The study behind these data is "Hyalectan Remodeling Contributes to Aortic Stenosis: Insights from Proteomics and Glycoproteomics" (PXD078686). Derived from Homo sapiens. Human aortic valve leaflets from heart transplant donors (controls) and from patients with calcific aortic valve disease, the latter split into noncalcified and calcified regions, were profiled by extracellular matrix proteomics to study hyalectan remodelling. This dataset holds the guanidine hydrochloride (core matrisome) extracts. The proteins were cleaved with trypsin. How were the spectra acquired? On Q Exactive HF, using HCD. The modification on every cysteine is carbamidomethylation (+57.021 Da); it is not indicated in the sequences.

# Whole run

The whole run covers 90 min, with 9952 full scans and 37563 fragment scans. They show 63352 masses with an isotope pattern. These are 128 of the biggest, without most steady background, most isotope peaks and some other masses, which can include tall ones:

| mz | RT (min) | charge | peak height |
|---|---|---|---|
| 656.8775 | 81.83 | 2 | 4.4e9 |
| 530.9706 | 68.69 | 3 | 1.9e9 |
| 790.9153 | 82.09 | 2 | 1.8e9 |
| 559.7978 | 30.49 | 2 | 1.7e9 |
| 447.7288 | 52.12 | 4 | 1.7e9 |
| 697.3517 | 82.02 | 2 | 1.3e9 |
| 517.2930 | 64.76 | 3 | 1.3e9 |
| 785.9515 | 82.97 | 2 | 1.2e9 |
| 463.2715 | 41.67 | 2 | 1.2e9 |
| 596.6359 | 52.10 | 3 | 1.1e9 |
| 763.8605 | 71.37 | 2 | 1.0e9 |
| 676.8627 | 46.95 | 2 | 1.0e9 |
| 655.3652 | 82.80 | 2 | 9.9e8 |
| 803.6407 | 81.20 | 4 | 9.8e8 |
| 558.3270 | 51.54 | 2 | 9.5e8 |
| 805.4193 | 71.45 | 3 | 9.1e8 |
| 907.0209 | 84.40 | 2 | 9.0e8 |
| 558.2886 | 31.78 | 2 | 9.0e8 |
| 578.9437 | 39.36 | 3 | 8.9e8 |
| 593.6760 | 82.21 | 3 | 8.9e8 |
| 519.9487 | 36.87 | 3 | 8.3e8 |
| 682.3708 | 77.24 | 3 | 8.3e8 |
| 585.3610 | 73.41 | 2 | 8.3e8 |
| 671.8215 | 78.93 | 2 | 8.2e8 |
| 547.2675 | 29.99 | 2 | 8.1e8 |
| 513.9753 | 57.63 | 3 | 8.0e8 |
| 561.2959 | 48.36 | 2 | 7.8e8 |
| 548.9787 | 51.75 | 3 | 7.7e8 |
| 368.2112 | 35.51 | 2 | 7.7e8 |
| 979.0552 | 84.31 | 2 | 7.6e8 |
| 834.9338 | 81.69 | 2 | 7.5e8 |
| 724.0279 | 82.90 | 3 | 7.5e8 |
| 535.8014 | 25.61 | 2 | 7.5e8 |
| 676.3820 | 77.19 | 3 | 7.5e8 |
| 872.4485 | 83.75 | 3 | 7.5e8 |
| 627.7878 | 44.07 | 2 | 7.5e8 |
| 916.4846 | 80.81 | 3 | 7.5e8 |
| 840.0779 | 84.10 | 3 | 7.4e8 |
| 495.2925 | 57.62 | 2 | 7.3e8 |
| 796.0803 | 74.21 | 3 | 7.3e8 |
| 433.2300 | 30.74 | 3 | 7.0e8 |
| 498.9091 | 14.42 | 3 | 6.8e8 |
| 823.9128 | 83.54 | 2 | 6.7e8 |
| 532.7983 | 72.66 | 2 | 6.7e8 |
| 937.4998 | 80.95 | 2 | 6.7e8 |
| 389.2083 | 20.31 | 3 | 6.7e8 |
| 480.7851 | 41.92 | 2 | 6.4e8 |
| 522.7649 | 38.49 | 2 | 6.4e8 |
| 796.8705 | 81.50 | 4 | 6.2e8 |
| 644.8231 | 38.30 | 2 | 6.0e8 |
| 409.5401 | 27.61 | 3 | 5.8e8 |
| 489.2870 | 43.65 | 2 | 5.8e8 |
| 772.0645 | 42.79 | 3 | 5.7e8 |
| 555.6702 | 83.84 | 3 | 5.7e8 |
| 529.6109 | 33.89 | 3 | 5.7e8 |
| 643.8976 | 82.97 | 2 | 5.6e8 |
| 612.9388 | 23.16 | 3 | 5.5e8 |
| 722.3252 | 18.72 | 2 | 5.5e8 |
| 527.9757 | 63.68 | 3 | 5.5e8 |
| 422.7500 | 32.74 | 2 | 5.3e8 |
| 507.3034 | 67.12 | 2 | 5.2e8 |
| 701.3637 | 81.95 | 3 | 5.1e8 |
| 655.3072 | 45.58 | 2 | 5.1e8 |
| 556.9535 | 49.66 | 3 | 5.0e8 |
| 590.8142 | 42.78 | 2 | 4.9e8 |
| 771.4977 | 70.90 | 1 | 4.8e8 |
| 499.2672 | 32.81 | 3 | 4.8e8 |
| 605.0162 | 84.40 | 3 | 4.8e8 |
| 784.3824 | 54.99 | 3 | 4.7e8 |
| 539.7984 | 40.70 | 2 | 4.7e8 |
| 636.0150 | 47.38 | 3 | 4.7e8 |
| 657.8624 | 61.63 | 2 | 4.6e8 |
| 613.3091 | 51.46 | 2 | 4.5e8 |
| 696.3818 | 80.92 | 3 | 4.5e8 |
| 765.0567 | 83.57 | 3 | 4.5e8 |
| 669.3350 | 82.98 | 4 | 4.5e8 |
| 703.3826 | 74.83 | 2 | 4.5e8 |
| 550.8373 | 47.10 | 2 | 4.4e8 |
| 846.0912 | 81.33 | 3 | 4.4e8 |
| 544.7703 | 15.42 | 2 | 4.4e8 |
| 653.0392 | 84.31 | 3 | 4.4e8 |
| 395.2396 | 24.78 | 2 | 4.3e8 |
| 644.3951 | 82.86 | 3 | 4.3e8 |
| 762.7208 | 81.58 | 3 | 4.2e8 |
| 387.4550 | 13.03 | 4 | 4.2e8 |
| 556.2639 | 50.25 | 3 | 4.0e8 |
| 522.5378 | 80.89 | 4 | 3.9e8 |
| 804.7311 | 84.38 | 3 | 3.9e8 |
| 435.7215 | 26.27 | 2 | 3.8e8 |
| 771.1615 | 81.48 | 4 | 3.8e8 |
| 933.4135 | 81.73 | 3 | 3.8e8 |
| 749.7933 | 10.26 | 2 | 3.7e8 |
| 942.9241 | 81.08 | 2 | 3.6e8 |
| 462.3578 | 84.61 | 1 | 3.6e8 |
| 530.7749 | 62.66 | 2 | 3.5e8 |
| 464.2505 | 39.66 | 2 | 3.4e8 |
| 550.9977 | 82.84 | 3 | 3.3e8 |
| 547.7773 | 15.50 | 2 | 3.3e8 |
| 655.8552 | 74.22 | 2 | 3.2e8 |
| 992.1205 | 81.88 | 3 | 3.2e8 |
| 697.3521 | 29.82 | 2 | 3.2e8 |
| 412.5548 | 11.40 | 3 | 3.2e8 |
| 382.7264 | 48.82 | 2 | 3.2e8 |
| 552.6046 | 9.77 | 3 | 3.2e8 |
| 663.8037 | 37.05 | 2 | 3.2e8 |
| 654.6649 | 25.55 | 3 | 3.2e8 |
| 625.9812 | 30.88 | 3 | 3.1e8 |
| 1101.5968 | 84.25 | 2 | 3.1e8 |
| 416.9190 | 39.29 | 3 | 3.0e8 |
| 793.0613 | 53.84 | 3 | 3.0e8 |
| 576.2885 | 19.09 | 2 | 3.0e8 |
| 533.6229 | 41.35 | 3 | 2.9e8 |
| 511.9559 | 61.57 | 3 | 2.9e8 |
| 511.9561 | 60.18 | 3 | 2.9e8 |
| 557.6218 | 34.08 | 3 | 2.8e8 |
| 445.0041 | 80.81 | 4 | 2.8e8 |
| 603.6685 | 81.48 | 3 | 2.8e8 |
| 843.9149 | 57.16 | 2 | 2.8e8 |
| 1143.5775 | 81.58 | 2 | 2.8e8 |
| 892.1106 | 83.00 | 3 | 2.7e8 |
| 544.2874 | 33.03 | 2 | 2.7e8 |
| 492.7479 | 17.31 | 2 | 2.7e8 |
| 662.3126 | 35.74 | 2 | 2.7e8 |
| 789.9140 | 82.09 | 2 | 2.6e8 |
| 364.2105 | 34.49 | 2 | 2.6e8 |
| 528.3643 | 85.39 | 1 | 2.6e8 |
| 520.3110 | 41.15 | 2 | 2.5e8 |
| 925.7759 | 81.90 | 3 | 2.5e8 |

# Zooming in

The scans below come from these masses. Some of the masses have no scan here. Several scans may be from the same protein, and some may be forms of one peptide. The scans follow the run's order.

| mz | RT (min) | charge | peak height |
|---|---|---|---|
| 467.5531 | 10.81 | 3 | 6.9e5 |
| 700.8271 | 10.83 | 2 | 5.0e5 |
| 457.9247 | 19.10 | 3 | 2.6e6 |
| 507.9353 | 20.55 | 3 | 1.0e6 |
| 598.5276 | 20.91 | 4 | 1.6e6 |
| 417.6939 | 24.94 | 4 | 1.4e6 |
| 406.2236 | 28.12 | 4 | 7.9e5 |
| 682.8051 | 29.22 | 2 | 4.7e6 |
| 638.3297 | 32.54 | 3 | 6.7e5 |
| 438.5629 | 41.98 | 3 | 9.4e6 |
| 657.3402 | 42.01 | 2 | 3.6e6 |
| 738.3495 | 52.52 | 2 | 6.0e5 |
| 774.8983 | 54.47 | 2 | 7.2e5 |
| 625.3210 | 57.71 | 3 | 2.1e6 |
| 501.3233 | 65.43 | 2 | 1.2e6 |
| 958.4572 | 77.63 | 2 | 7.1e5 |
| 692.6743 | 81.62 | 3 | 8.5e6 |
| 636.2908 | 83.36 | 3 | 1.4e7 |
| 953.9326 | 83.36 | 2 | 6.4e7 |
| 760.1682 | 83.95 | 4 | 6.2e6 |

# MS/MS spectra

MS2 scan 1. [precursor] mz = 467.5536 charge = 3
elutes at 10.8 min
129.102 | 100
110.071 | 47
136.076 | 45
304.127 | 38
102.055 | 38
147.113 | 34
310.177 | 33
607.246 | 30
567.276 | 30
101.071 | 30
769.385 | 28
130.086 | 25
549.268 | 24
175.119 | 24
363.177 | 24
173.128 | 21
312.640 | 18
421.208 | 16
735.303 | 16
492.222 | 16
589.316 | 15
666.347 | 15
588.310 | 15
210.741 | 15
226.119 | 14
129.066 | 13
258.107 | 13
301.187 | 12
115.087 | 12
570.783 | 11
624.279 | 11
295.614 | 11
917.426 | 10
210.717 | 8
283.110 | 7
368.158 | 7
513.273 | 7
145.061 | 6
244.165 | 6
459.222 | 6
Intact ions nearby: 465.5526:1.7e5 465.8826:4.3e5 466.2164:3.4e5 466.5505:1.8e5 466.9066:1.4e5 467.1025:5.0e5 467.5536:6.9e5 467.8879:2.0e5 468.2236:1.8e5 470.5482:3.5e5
Suggested sequence: (+26)-AQHEDQVEQYK
Estimated probability: 90%
Source protein: Prelamin-A/C (LMNA, P02545)
Annotation:
129.102 | 100 [y1-H2O]
110.071 | 47 [H immonium]
136.076 | 45 [Y immonium]
304.127 | 38 [b5++]
102.055 | 38 [E immonium]
147.113 | 34 [y1]
310.177 | 33 [y2]
607.246 | 30 [b5]
567.276 | 30 [y4]
101.071 | 30 [Q immonium]
769.385 | 28 [n/a]
130.086 | 25 [y1-NH3]
549.268 | 24 [y4-H2O]
175.119 | 24 [n/a]
363.177 | 24 [b3]
173.128 | 21 [n/a]
312.640 | 18 [n/a]
421.208 | 16 [y3-NH3]
735.303 | 16 [b6]
492.222 | 16 [b4]
589.316 | 15 [n/a]
666.347 | 15 [y5]
588.310 | 15 [n/a]
210.741 | 15 [n/a]
226.119 | 14 [b2]
129.066 | 13 [n/a]
258.107 | 13 [int(EQ)]
301.187 | 12 [n/a]
115.087 | 12 [n/a]
570.783 | 11 [n/a]
624.279 | 11 [n/a]
295.614 | 11 [b5-NH3++]
917.426 | 10 [n/a]
210.717 | 8 [n/a]
283.110 | 7 [n/a]
368.158 | 7 [b6++]
513.273 | 7 [n/a]
145.061 | 6 [n/a]
244.165 | 6 [n/a]
459.222 | 6 [n/a]

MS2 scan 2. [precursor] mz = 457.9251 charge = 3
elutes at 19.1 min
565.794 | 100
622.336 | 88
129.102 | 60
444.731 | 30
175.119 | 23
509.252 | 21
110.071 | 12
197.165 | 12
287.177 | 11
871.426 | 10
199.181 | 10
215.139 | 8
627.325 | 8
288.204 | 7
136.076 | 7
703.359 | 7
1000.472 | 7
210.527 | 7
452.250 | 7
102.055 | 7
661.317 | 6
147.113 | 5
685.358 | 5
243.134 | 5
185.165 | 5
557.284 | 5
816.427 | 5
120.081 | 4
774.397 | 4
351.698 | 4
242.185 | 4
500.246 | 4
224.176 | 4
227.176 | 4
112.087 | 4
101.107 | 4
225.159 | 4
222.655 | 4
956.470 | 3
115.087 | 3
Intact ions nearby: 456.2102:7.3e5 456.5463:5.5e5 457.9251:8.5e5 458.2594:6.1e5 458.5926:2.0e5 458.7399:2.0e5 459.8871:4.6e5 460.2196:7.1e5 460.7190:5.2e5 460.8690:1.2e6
Suggested sequence: KLLEGEEERLR
Estimated probability: 99%
Source protein: Prelamin-A/C (LMNA, P02545)
Annotation:
565.794 | 100 [y9++]
622.336 | 88 [y10++]
129.102 | 60 [n/a]
444.731 | 30 [y7++]
175.119 | 23 [y1]
509.252 | 21 [y8++]
110.071 | 12 [n/a]
197.165 | 12 [n/a]
287.177 | 11 [y4++]
871.426 | 10 [y7-NH3]
199.181 | 10 [int(LL-CO)]
215.139 | 8 [int(LE-CO)]
627.325 | 8 [n/a]
288.204 | 7 [y2]
136.076 | 7 [n/a]
703.359 | 7 [n/a]
1000.472 | 7 [y8-NH3]
210.527 | 7 [n/a]
452.250 | 7 [parent-NH3+++]
102.055 | 7 [E immonium]
661.317 | 6 [n/a]
147.113 | 5 [n/a]
685.358 | 5 [y5-NH3]
243.134 | 5 [int(LE)]
185.165 | 5 [n/a]
557.284 | 5 [y9-NH3++]
816.427 | 5 [n/a]
120.081 | 4 [n/a]
774.397 | 4 [n/a]
351.698 | 4 [y5++]
242.185 | 4 [b2]
500.246 | 4 [y8-H2O++]
224.176 | 4 [b2-H2O]
227.176 | 4 [int(LL)]
112.087 | 4 [R-NH3 immonium]
101.107 | 4 [a1]
225.159 | 4 [b2-NH3]
222.655 | 4 [y3++]
956.470 | 3 [n/a]
115.087 | 3 [n/a]

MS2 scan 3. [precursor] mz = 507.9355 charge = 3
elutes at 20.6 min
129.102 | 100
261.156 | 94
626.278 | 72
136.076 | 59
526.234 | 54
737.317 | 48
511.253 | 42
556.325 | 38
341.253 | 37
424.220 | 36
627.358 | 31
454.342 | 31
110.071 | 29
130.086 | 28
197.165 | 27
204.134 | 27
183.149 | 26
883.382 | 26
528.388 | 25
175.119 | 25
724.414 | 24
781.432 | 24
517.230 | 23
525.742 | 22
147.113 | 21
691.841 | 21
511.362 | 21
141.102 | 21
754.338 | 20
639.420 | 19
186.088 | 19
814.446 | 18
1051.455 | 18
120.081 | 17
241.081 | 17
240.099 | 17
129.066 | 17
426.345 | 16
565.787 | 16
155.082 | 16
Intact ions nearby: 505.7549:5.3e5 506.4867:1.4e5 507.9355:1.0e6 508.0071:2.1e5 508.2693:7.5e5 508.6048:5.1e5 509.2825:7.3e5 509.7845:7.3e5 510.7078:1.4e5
Suggested sequence: KIVLGQEQDSYGGK
Estimated probability: 99%
Source protein: Serum amyloid P-component (APCS, P02743)
Annotation:
129.102 | 100 [y1-H2O]
261.156 | 94 [y3]
626.278 | 72 [y6]
136.076 | 59 [Y immonium]
526.234 | 54 [n/a]
737.317 | 48 [y7-NH3]
511.253 | 42 [y5]
556.325 | 38 [n/a]
341.253 | 37 [b3]
424.220 | 36 [y4]
627.358 | 31 [n/a]
454.342 | 31 [b4]
110.071 | 29 [n/a]
130.086 | 28 [y1-NH3]
197.165 | 27 [n/a]
204.134 | 27 [y2]
183.149 | 26 [n/a]
883.382 | 26 [y8]
528.388 | 25 [n/a]
175.119 | 25 [n/a]
724.414 | 24 [n/a]
781.432 | 24 [n/a]
517.230 | 23 [n/a]
525.742 | 22 [n/a]
147.113 | 21 [y1]
691.841 | 21 [n/a]
511.362 | 21 [b5]
141.102 | 21 [n/a]
754.338 | 20 [y7]
639.420 | 19 [b6]
186.088 | 19 [int(GQ)]
814.446 | 18 [n/a]
1051.455 | 18 [n/a]
120.081 | 17 [n/a]
241.081 | 17 [n/a]
240.099 | 17 [n/a]
129.066 | 17 [n/a]
426.345 | 16 [a4]
565.787 | 16 [n/a]
155.082 | 16 [n/a]

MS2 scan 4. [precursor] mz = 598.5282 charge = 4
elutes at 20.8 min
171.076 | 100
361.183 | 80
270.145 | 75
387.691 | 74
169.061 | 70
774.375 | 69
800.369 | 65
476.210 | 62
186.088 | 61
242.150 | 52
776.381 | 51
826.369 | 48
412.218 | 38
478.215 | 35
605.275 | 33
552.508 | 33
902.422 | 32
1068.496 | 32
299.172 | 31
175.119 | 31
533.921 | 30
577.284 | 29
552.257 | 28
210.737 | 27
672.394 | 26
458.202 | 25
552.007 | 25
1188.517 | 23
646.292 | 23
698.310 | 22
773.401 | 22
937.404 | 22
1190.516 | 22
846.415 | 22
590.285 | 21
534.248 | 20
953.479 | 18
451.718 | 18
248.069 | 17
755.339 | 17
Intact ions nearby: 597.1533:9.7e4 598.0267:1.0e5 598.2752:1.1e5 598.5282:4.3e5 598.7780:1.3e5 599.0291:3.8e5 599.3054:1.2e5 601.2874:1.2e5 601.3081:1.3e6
Suggested sequence: unknown

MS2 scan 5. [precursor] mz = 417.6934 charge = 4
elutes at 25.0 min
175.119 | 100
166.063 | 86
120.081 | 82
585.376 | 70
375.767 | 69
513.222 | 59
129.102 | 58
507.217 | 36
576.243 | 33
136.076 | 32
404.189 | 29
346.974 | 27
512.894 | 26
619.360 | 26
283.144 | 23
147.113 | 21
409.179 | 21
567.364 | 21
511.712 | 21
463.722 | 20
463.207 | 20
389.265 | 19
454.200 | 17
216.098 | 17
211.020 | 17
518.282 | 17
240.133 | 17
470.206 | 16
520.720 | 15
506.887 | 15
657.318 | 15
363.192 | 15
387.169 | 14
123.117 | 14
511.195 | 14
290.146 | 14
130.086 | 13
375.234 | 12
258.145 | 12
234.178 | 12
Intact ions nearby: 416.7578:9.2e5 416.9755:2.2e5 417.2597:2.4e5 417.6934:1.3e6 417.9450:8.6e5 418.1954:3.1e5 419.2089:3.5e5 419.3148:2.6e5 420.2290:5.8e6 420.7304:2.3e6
Suggested sequence: LQEKEDLQELNDR, carrying a calcium ion in place of two protons (+37.947 Da) at an undetermined site
Estimated probability: 90%
Source protein: Prelamin-A/C (LMNA, P02545)
Annotation:
175.119 | 100 [y1]
166.063 | 86 [n/a]
120.081 | 82 [n/a]
585.376 | 70 [n/a]
375.767 | 69 [n/a]
513.222 | 59 [n/a]
129.102 | 58 [n/a]
507.217 | 36 [n/a]
576.243 | 33 [b9++]
136.076 | 32 [n/a]
404.189 | 29 [y3]
346.974 | 27 [n/a]
512.894 | 26 [n/a]
619.360 | 26 [n/a]
283.144 | 23 [n/a]
147.113 | 21 [n/a]
409.179 | 21 [n/a]
567.364 | 21 [n/a]
511.712 | 21 [y8-H2O++]
463.722 | 20 [n/a]
463.207 | 20 [y7++]
389.265 | 19 [n/a]
454.200 | 17 [y7-H2O++]
216.098 | 17 [n/a]
211.020 | 17 [n/a]
518.282 | 17 [n/a]
240.133 | 17 [n/a]
470.206 | 16 [n/a]
520.720 | 15 [y8++]
506.887 | 15 [n/a]
657.318 | 15 [n/a]
363.192 | 15 [n/a]
387.169 | 14 [n/a]
123.117 | 14 [n/a]
511.195 | 14 [n/a]
290.146 | 14 [y2]
130.086 | 13 [n/a]
375.234 | 12 [n/a]
258.145 | 12 [n/a]
234.178 | 12 [n/a]

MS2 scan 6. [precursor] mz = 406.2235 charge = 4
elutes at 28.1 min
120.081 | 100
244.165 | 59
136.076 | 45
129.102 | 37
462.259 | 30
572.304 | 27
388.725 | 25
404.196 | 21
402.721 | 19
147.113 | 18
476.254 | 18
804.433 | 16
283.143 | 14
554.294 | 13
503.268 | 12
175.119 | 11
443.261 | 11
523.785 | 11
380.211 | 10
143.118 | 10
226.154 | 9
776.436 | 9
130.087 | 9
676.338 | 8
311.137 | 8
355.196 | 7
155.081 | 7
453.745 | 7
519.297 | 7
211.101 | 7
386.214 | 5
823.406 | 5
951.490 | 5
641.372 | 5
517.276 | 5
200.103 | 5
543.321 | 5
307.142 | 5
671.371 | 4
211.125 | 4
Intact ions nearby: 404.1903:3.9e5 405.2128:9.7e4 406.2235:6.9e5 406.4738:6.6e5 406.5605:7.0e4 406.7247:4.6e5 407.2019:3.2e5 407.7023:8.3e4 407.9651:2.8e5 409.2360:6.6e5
Suggested sequence: KGLRQ(deam)GYFVEAQPK
Estimated probability: 90%
Source protein: Serum amyloid P-component (APCS, P02743)
Annotation:
120.081 | 100 [F immonium]
244.165 | 59 [y2]
136.076 | 45 [Y immonium]
129.102 | 37 [y1-H2O]
462.259 | 30 [n/a]
572.304 | 27 [y5]
388.725 | 25 [n/a]
404.196 | 21 [n/a]
402.721 | 19 [b7++]
147.113 | 18 [y1]
476.254 | 18 [b8++]
804.433 | 16 [b7]
283.143 | 14 [int(YF-CO)]
554.294 | 13 [y5-H2O]
503.268 | 12 [n/a]
175.119 | 11 [n/a]
443.261 | 11 [y4]
523.785 | 11 [n/a]
380.211 | 10 [n/a]
143.118 | 10 [n/a]
226.154 | 9 [y2-H2O]
776.436 | 9 [a7]
130.087 | 9 [y1-NH3]
676.338 | 8 [n/a]
311.137 | 8 [int(YF)]
355.196 | 7 [y3-NH3]
155.081 | 7 [n/a]
453.745 | 7 [n/a]
519.297 | 7 [n/a]
211.101 | 7 [n/a]
386.214 | 5 [n/a]
823.406 | 5 [n/a]
951.490 | 5 [n/a]
641.372 | 5 [b6]
517.276 | 5 [b9-NH3++]
200.103 | 5 [int(AQ)]
543.321 | 5 [n/a]
307.142 | 5 [n/a]
671.371 | 4 [y6]
211.125 | 4 [n/a]

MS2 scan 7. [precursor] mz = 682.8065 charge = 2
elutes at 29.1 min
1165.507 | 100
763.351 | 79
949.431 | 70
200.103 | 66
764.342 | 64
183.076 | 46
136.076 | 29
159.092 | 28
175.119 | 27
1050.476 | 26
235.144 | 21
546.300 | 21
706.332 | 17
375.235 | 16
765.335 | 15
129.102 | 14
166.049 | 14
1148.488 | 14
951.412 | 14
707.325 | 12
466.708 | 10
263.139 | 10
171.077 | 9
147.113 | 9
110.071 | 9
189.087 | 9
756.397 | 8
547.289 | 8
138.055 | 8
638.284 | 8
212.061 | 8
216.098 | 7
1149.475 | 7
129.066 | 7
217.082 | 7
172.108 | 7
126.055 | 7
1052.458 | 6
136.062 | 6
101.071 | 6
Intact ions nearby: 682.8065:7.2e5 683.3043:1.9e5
Suggested sequence: unidentified

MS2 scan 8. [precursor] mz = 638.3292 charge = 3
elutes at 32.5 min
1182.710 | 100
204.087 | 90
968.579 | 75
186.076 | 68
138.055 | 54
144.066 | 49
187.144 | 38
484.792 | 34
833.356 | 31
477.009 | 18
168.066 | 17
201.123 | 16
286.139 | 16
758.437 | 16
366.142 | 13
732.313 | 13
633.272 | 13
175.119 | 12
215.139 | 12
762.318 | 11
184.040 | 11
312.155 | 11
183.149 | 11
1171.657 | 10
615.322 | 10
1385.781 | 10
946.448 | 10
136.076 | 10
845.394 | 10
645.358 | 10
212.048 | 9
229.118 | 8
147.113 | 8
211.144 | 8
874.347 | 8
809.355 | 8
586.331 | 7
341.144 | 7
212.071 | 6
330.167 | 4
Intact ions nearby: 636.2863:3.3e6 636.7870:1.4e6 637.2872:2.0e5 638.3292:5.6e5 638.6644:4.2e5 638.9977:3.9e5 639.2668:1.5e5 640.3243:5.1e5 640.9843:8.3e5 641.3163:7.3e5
Suggested sequence: TLPILTTQAPK and O-linked sugar of composition HexNAc2Hex2 (+730.264 Da), position not fixed by the fragments
Estimated probability: 90%
Source protein: Collagen alpha-1(XII) chain (COL12A1, Q99715)
Annotation:
1182.710 | 100 [Y0]
204.087 | 90 [oxonium HexNAc]
968.579 | 75 [y9]
186.076 | 68 [oxonium HexNAc-H2O]
138.055 | 54 [oxonium HexNAc fragment]
144.066 | 49 [oxonium HexNAc fragment]
187.144 | 38 [a2]
484.792 | 34 [y9++]
833.356 | 31 [n/a]
477.009 | 18 [n/a]
168.066 | 17 [oxonium HexNAc-2H2O]
201.123 | 16 [n/a]
286.139 | 16 [n/a]
758.437 | 16 [y7]
366.142 | 13 [oxonium HexHexNAc]
732.313 | 13 [n/a]
633.272 | 13 [n/a]
175.119 | 12 [n/a]
215.139 | 12 [b2]
762.318 | 11 [n/a]
184.040 | 11 [n/a]
312.155 | 11 [n/a]
183.149 | 11 [int(LP-CO)]
1171.657 | 10 [n/a]
615.322 | 10 [n/a]
1385.781 | 10 [Y1]
946.448 | 10 [n/a]
136.076 | 10 [n/a]
845.394 | 10 [n/a]
645.358 | 10 [y6]
212.048 | 9 [n/a]
229.118 | 8 [n/a]
147.113 | 8 [y1]
211.144 | 8 [int(LP)]
874.347 | 8 [n/a]
809.355 | 8 [n/a]
586.331 | 7 [n/a]
341.144 | 7 [n/a]
212.071 | 6 [n/a]
330.167 | 4 [n/a]

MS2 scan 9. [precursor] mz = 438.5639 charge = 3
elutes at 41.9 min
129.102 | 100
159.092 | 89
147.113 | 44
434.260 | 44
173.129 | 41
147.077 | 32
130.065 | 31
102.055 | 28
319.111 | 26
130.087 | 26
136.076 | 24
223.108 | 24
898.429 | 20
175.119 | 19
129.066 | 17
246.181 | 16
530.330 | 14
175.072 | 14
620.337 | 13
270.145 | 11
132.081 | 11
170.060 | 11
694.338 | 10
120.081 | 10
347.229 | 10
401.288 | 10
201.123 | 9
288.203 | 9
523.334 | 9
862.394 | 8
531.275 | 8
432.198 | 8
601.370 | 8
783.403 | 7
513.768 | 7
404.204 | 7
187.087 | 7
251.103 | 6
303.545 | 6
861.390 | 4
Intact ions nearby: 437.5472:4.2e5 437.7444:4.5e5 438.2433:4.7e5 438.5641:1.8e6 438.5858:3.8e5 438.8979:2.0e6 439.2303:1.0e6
Suggested sequence: SSLKDYWSTVK
Estimated probability: 99%
Source protein: Apolipoprotein C-III (APOC3, P02656)
Annotation:
129.102 | 100 [y1-H2O]
159.092 | 89 [W immonium]
147.113 | 44 [y1]
434.260 | 44 [y4]
173.129 | 41 [int(SL-CO)]
147.077 | 32 [a2]
130.065 | 31 [n/a]
102.055 | 28 [n/a]
319.111 | 26 [n/a]
130.087 | 26 [y1-NH3]
136.076 | 24 [Y immonium]
223.108 | 24 [n/a]
898.429 | 20 [y7]
175.119 | 19 [n/a]
129.066 | 17 [n/a]
246.181 | 16 [y2]
530.330 | 14 [n/a]
175.072 | 14 [b2]
620.337 | 13 [y5]
270.145 | 11 [b3-H2O]
132.081 | 11 [n/a]
170.060 | 11 [n/a]
694.338 | 10 [b6]
120.081 | 10 [n/a]
347.229 | 10 [y3]
401.288 | 10 [n/a]
201.123 | 9 [int(SL)]
288.203 | 9 [n/a]
523.334 | 9 [n/a]
862.394 | 8 [b7-H2O]
531.275 | 8 [b5]
432.198 | 8 [b7-NH3++]
601.370 | 8 [n/a]
783.403 | 7 [y6]
513.768 | 7 [y8++]
404.204 | 7 [n/a]
187.087 | 7 [n/a]
251.103 | 6 [n/a]
303.545 | 6 [n/a]
861.390 | 4 [n/a]

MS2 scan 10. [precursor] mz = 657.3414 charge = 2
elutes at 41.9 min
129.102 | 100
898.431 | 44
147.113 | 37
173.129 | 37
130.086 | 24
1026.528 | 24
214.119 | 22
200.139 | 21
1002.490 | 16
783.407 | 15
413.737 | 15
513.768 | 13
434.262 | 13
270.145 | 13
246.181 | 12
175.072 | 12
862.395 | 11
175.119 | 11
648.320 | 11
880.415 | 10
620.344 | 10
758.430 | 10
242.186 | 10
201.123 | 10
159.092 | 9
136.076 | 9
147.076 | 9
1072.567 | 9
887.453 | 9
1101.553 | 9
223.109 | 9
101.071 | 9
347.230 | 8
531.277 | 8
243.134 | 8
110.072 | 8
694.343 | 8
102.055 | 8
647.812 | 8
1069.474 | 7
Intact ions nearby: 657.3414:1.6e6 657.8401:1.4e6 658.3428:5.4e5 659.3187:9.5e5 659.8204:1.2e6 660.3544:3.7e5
Same neutral mass as scan 9, at another charge and at about the same time. Shared peaks include scan 9's y1, y2, y3, y4, y5, y6, y7 and y8++.
Suggested sequence: SSLKDYWSTVK
Estimated probability: 99%
Source protein: Apolipoprotein C-III (APOC3, P02656)
Annotation:
129.102 | 100 [y1-H2O]
898.431 | 44 [y7]
147.113 | 37 [y1]
173.129 | 37 [int(SL-CO)]
130.086 | 24 [y1-NH3]
1026.528 | 24 [y8]
214.119 | 22 [n/a]
200.139 | 21 [n/a]
1002.490 | 16 [n/a]
783.407 | 15 [y6]
413.737 | 15 [n/a]
513.768 | 13 [y8++]
434.262 | 13 [y4]
270.145 | 13 [b3-H2O]
246.181 | 12 [y2]
175.072 | 12 [b2]
862.395 | 11 [n/a]
175.119 | 11 [n/a]
648.320 | 11 [n/a]
880.415 | 10 [b7]
620.344 | 10 [y5]
758.430 | 10 [n/a]
242.186 | 10 [int(LK)]
201.123 | 10 [int(SL)]
159.092 | 9 [W immonium]
136.076 | 9 [Y immonium]
147.076 | 9 [a2]
1072.567 | 9 [n/a]
887.453 | 9 [n/a]
1101.553 | 9 [n/a]
223.109 | 9 [n/a]
101.071 | 9 [n/a]
347.230 | 8 [y3]
531.277 | 8 [b5]
243.134 | 8 [n/a]
110.072 | 8 [n/a]
694.343 | 8 [b6]
102.055 | 8 [n/a]
647.812 | 8 [n/a]
1069.474 | 7 [n/a]

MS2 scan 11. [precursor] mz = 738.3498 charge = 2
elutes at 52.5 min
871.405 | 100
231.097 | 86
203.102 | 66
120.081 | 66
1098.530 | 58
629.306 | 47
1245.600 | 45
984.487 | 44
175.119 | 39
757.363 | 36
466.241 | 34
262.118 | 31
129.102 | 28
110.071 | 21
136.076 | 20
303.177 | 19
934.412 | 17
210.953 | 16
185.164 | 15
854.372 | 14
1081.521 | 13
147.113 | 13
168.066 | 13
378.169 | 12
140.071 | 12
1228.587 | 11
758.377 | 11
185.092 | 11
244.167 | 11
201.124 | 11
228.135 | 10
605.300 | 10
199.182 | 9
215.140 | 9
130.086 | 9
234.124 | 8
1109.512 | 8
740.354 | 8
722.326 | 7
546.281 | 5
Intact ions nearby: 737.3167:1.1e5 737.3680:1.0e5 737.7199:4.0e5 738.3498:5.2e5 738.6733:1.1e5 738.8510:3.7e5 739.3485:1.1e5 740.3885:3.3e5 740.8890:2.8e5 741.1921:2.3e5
Suggested sequence: TEFNLNQYYQR
Estimated probability: 99%
Source protein: Collagen alpha-1(XII) chain (COL12A1, Q99715)
Annotation:
871.405 | 100 [y6]
231.097 | 86 [b2]
203.102 | 66 [a2]
120.081 | 66 [F immonium]
1098.530 | 58 [y8]
629.306 | 47 [y4]
1245.600 | 45 [y9]
984.487 | 44 [y7]
175.119 | 39 [y1]
757.363 | 36 [y5]
466.241 | 34 [y3]
262.118 | 31 [int(FN)]
129.102 | 28 [n/a]
110.071 | 21 [n/a]
136.076 | 20 [Y immonium]
303.177 | 19 [y2]
934.412 | 17 [n/a]
210.953 | 16 [n/a]
185.164 | 15 [n/a]
854.372 | 14 [y6-NH3]
1081.521 | 13 [n/a]
147.113 | 13 [n/a]
168.066 | 13 [n/a]
378.169 | 12 [b3]
140.071 | 12 [n/a]
1228.587 | 11 [y9-NH3]
758.377 | 11 [n/a]
185.092 | 11 [n/a]
244.167 | 11 [n/a]
201.124 | 11 [n/a]
228.135 | 10 [int(NL)]
605.300 | 10 [n/a]
199.182 | 9 [n/a]
215.140 | 9 [n/a]
130.086 | 9 [n/a]
234.124 | 8 [int(FN-CO)]
1109.512 | 8 [n/a]
740.354 | 8 [n/a]
722.326 | 7 [n/a]
546.281 | 5 [n/a]

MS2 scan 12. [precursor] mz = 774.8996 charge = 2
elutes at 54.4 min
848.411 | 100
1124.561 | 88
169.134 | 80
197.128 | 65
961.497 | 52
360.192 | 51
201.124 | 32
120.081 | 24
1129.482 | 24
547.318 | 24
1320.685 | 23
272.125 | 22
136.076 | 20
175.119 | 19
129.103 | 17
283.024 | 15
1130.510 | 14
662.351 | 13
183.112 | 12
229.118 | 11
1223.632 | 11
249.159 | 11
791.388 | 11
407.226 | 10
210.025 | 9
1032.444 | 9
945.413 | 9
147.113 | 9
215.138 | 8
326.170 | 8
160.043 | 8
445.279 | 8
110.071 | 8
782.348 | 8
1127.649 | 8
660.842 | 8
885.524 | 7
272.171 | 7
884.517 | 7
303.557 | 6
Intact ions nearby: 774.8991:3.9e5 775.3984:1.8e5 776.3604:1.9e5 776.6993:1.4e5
Suggested sequence: EVPVYIGEDSTIAR
Estimated probability: 99%
Source protein: Synemin (SYNM, O15061)
Annotation:
848.411 | 100 [y8]
1124.561 | 88 [y10]
169.134 | 80 [int(VP-CO)]
197.128 | 65 [int(VP)]
961.497 | 52 [y9]
360.192 | 51 [int(PVY)]
201.124 | 32 [a2]
120.081 | 24 [n/a]
1129.482 | 24 [n/a]
547.318 | 24 [y5]
1320.685 | 23 [y12]
272.125 | 22 [n/a]
136.076 | 20 [Y immonium]
175.119 | 19 [y1]
129.103 | 17 [n/a]
283.024 | 15 [n/a]
1130.510 | 14 [n/a]
662.351 | 13 [y6]
183.112 | 12 [n/a]
229.118 | 11 [b2]
1223.632 | 11 [y11]
249.159 | 11 [n/a]
791.388 | 11 [y7]
407.226 | 10 [b4-H2O]
210.025 | 9 [n/a]
1032.444 | 9 [n/a]
945.413 | 9 [n/a]
147.113 | 9 [n/a]
215.138 | 8 [int(TI)]
326.170 | 8 [b3]
160.043 | 8 [n/a]
445.279 | 8 [n/a]
110.071 | 8 [n/a]
782.348 | 8 [n/a]
1127.649 | 8 [n/a]
660.842 | 8 [y12++]
885.524 | 7 [n/a]
272.171 | 7 [n/a]
884.517 | 7 [n/a]
303.557 | 6 [n/a]

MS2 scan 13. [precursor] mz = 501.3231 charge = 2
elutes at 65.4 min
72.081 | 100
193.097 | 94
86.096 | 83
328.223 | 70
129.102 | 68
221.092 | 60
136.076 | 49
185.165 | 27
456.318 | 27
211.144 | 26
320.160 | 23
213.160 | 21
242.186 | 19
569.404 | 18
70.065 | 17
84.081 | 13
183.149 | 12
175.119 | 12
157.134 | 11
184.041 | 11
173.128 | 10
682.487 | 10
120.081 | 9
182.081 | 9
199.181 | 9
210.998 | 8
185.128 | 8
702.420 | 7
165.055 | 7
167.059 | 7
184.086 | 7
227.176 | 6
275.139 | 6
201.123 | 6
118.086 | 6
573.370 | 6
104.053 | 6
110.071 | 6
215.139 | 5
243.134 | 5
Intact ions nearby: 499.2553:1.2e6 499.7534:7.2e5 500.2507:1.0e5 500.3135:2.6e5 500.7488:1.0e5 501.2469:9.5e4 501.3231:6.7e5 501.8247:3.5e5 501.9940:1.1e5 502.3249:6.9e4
Suggested sequence: GYVIIKPLV
Estimated probability: 99%
Source protein: Serum amyloid P-component (APCS, P02743)
Annotation:
72.081 | 100 [V immonium]
193.097 | 94 [a2]
86.096 | 83 [L/I immonium]
328.223 | 70 [y3]
129.102 | 68 [n/a]
221.092 | 60 [b2]
136.076 | 49 [Y immonium]
185.165 | 27 [n/a]
456.318 | 27 [y4]
211.144 | 26 [int(PL)]
320.160 | 23 [b3]
213.160 | 21 [y2-H2O]
242.186 | 19 [int(IK)]
569.404 | 18 [y5]
70.065 | 17 [P immonium]
84.081 | 13 [K-NH3 immonium]
183.149 | 12 [int(PL-CO)]
175.119 | 12 [n/a]
157.134 | 11 [n/a]
184.041 | 11 [n/a]
173.128 | 10 [n/a]
682.487 | 10 [y6]
120.081 | 9 [n/a]
182.081 | 9 [n/a]
199.181 | 9 [int(II-CO)]
210.998 | 8 [n/a]
185.128 | 8 [n/a]
702.420 | 7 [n/a]
165.055 | 7 [n/a]
167.059 | 7 [n/a]
184.086 | 7 [n/a]
227.176 | 6 [int(II)]
275.139 | 6 [n/a]
201.123 | 6 [n/a]
118.086 | 6 [y1]
573.370 | 6 [n/a]
104.053 | 6 [n/a]
110.071 | 6 [n/a]
215.139 | 5 [n/a]
243.134 | 5 [n/a]

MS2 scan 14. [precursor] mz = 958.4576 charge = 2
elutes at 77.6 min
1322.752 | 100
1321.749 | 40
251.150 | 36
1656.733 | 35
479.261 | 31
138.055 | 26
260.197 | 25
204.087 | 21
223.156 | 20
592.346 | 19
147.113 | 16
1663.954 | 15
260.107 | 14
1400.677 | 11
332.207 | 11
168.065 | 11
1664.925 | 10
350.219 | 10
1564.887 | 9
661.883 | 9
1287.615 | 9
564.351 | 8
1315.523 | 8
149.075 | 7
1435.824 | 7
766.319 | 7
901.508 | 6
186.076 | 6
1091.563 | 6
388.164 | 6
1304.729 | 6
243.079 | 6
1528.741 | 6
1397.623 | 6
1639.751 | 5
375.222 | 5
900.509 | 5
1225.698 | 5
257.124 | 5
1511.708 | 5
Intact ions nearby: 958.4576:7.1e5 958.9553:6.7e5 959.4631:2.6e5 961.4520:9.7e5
Suggested sequence: MQQQLDEYQELLDIK + a sodium ion in place of a proton (+21.982 Da) (site open)
Estimated probability: 90%
Source protein: Prelamin-A/C (LMNA, P02545)
Annotation:
1322.752 | 100 [n/a]
1321.749 | 40 [n/a]
251.150 | 36 [n/a]
1656.733 | 35 [b13]
479.261 | 31 [n/a]
138.055 | 26 [n/a]
260.197 | 25 [y2]
204.087 | 21 [n/a]
223.156 | 20 [n/a]
592.346 | 19 [n/a]
147.113 | 16 [y1]
1663.954 | 15 [n/a]
260.107 | 14 [b2]
1400.677 | 11 [y11]
332.207 | 11 [n/a]
168.065 | 11 [n/a]
1664.925 | 10 [n/a]
350.219 | 10 [n/a]
1564.887 | 9 [n/a]
661.883 | 9 [n/a]
1287.615 | 9 [y10]
564.351 | 8 [n/a]
1315.523 | 8 [b10]
149.075 | 7 [n/a]
1435.824 | 7 [n/a]
766.319 | 7 [n/a]
901.508 | 6 [n/a]
186.076 | 6 [n/a]
1091.563 | 6 [n/a]
388.164 | 6 [b3]
1304.729 | 6 [n/a]
243.079 | 6 [b2-NH3]
1528.741 | 6 [y12]
1397.623 | 6 [n/a]
1639.751 | 5 [y13-NH3]
375.222 | 5 [y3]
900.509 | 5 [n/a]
1225.698 | 5 [n/a]
257.124 | 5 [n/a]
1511.708 | 5 [y12-NH3]

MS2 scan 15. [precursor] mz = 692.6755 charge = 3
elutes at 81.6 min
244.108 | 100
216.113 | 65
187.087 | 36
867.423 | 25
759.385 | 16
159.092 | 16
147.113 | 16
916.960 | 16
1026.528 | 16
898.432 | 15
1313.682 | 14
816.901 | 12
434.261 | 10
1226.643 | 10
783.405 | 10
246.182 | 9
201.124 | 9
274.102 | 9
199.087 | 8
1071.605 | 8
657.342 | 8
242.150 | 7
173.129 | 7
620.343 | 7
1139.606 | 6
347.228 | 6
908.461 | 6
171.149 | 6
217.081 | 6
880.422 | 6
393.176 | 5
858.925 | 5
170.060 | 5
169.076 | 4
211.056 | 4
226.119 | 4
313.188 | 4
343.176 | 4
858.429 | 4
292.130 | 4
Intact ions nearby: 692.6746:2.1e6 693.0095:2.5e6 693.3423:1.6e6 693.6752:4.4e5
Compared with scan 9, this peptide measures about 762.33 Da heavier. Recurring here: scan 9's y1, y2, y3, y4, y5, y6 and y7.
Suggested sequence: GWVTDGFSSLKDYWSTVK
Estimated probability: 99%
Source protein: Apolipoprotein C-III (APOC3, P02656)
Annotation:
244.108 | 100 [b2]
216.113 | 65 [a2]
187.087 | 36 [n/a]
867.423 | 25 [y15++]
759.385 | 16 [y13++]
159.092 | 16 [W immonium]
147.113 | 16 [y1]
916.960 | 16 [y16++]
1026.528 | 16 [y8]
898.432 | 15 [y7]
1313.682 | 14 [y11]
816.901 | 12 [y14++]
434.261 | 10 [y4]
1226.643 | 10 [y10]
783.405 | 10 [y6]
246.182 | 9 [y2]
201.124 | 9 [int(VT)]
274.102 | 9 [int(TDG)]
199.087 | 8 [n/a]
1071.605 | 8 [n/a]
657.342 | 8 [y11++]
242.150 | 7 [n/a]
173.129 | 7 [int(VT-CO)]
620.343 | 7 [y5]
1139.606 | 6 [y9]
347.228 | 6 [y3]
908.461 | 6 [n/a]
171.149 | 6 [n/a]
217.081 | 6 [int(TD)]
880.422 | 6 [y7-H2O]
393.176 | 5 [n/a]
858.925 | 5 [n/a]
170.060 | 5 [n/a]
169.076 | 4 [n/a]
211.056 | 4 [n/a]
226.119 | 4 [n/a]
313.188 | 4 [n/a]
343.176 | 4 [b3]
858.429 | 4 [n/a]
292.130 | 4 [int(GFS)]

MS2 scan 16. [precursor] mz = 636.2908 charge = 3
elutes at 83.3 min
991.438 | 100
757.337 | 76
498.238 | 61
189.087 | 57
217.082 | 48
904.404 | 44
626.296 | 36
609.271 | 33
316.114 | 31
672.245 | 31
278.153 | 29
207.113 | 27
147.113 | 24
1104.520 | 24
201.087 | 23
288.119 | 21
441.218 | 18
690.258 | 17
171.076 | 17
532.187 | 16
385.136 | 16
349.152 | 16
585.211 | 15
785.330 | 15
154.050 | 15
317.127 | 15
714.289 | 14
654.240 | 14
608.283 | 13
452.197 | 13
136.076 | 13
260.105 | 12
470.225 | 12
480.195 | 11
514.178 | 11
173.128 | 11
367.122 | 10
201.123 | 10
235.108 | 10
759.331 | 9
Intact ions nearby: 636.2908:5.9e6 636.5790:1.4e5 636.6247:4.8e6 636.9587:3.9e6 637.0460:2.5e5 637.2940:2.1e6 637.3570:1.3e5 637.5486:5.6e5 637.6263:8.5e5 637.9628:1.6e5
Suggested sequence: SEAEDASLLSFMQGYMK
Estimated probability: 99%
Source protein: Apolipoprotein C-III (APOC3, P02656)
Annotation:
991.438 | 100 [y8]
757.337 | 76 [y6]
498.238 | 61 [y4]
189.087 | 57 [a2]
217.082 | 48 [b2]
904.404 | 44 [y7]
626.296 | 36 [y5]
609.271 | 33 [y5-NH3]
316.114 | 31 [int(AED)]
672.245 | 31 [b7-H2O]
278.153 | 29 [y2]
207.113 | 27 [int(SF-CO)]
147.113 | 24 [y1]
1104.520 | 24 [y9]
201.087 | 23 [int(EA)]
288.119 | 21 [b3]
441.218 | 18 [y3]
690.258 | 17 [b7]
171.076 | 17 [n/a]
532.187 | 16 [b5]
385.136 | 16 [n/a]
349.152 | 16 [int(QGY)]
585.211 | 15 [b6-H2O]
785.330 | 15 [b8-H2O]
154.050 | 15 [n/a]
317.127 | 15 [int(MQG)]
714.289 | 14 [n/a]
654.240 | 14 [n/a]
608.283 | 13 [n/a]
452.197 | 13 [n/a]
136.076 | 13 [Y immonium]
260.105 | 12 [int(MQ)]
470.225 | 12 [n/a]
480.195 | 11 [n/a]
514.178 | 11 [b5-H2O]
173.128 | 11 [int(SL-CO)]
367.122 | 10 [n/a]
201.123 | 10 [int(SL)]
235.108 | 10 [int(SF)]
759.331 | 9 [n/a]

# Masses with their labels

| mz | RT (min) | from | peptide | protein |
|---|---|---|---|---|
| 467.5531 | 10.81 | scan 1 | (+26)-AQHEDQVEQYK | LMNA |
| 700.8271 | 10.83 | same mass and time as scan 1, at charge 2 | (+26)-AQHEDQVEQYK | LMNA |
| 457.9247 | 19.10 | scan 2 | KLLEGEEERLR | LMNA |
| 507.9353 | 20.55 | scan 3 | KIVLGQEQDSYGGK | APCS |
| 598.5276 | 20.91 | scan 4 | unknown | - |
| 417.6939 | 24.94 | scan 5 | LQEKEDLQELNDR plus a calcium ion in place of two protons (+37.947 Da), site not determined | LMNA |
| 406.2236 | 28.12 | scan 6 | KGLRQ(deam)GYFVEAQPK | APCS |
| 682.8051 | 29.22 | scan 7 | unknown | - |
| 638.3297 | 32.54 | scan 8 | TLPILTTQAPK with O-linked sugar of composition HexNAc2Hex2 (+730.264 Da) (unlocalised) | COL12A1 |
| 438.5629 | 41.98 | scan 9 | SSLKDYWSTVK | APOC3 |
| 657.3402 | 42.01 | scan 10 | SSLKDYWSTVK | APOC3 |
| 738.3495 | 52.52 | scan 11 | TEFNLNQYYQR | COL12A1 |
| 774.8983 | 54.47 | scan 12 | EVPVYIGEDSTIAR | SYNM |
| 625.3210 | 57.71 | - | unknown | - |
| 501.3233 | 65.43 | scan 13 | GYVIIKPLV | APCS |
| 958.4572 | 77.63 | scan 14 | MQQQLDEYQELLDIK with a sodium ion in place of a proton (+21.982 Da) (unlocalised) | LMNA |
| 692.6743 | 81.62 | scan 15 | GWVTDGFSSLKDYWSTVK | APOC3 |
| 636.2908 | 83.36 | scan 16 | SEAEDASLLSFMQGYMK | APOC3 |
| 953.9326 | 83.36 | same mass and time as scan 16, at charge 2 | SEAEDASLLSFMQGYMK | APOC3 |
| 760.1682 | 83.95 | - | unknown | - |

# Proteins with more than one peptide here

- Scans 1, 2, 5 and 14: 4 peptides of Prelamin-A/C (LMNA, P02545). These scans cover residues 29-41, 250-260, 352-366 and 378-388 of its 664 residues.
- Scans 3, 6 and 13: 3 peptides of Serum amyloid P-component (APCS, P02743). These scans cover residues 136-162 and 213-221 of its 223 residues.
- Scans 8 and 11: 2 peptides of Collagen alpha-1(XII) chain (COL12A1, Q99715). These scans cover residues 190-200 and 1743-1753 of its 3063 residues.
- Scans 9, 10, 15 and 16: 3 peptides of Apolipoprotein C-III (APOC3, P02656). These scans cover residues 21-37 and 61-78 of its 99 residues.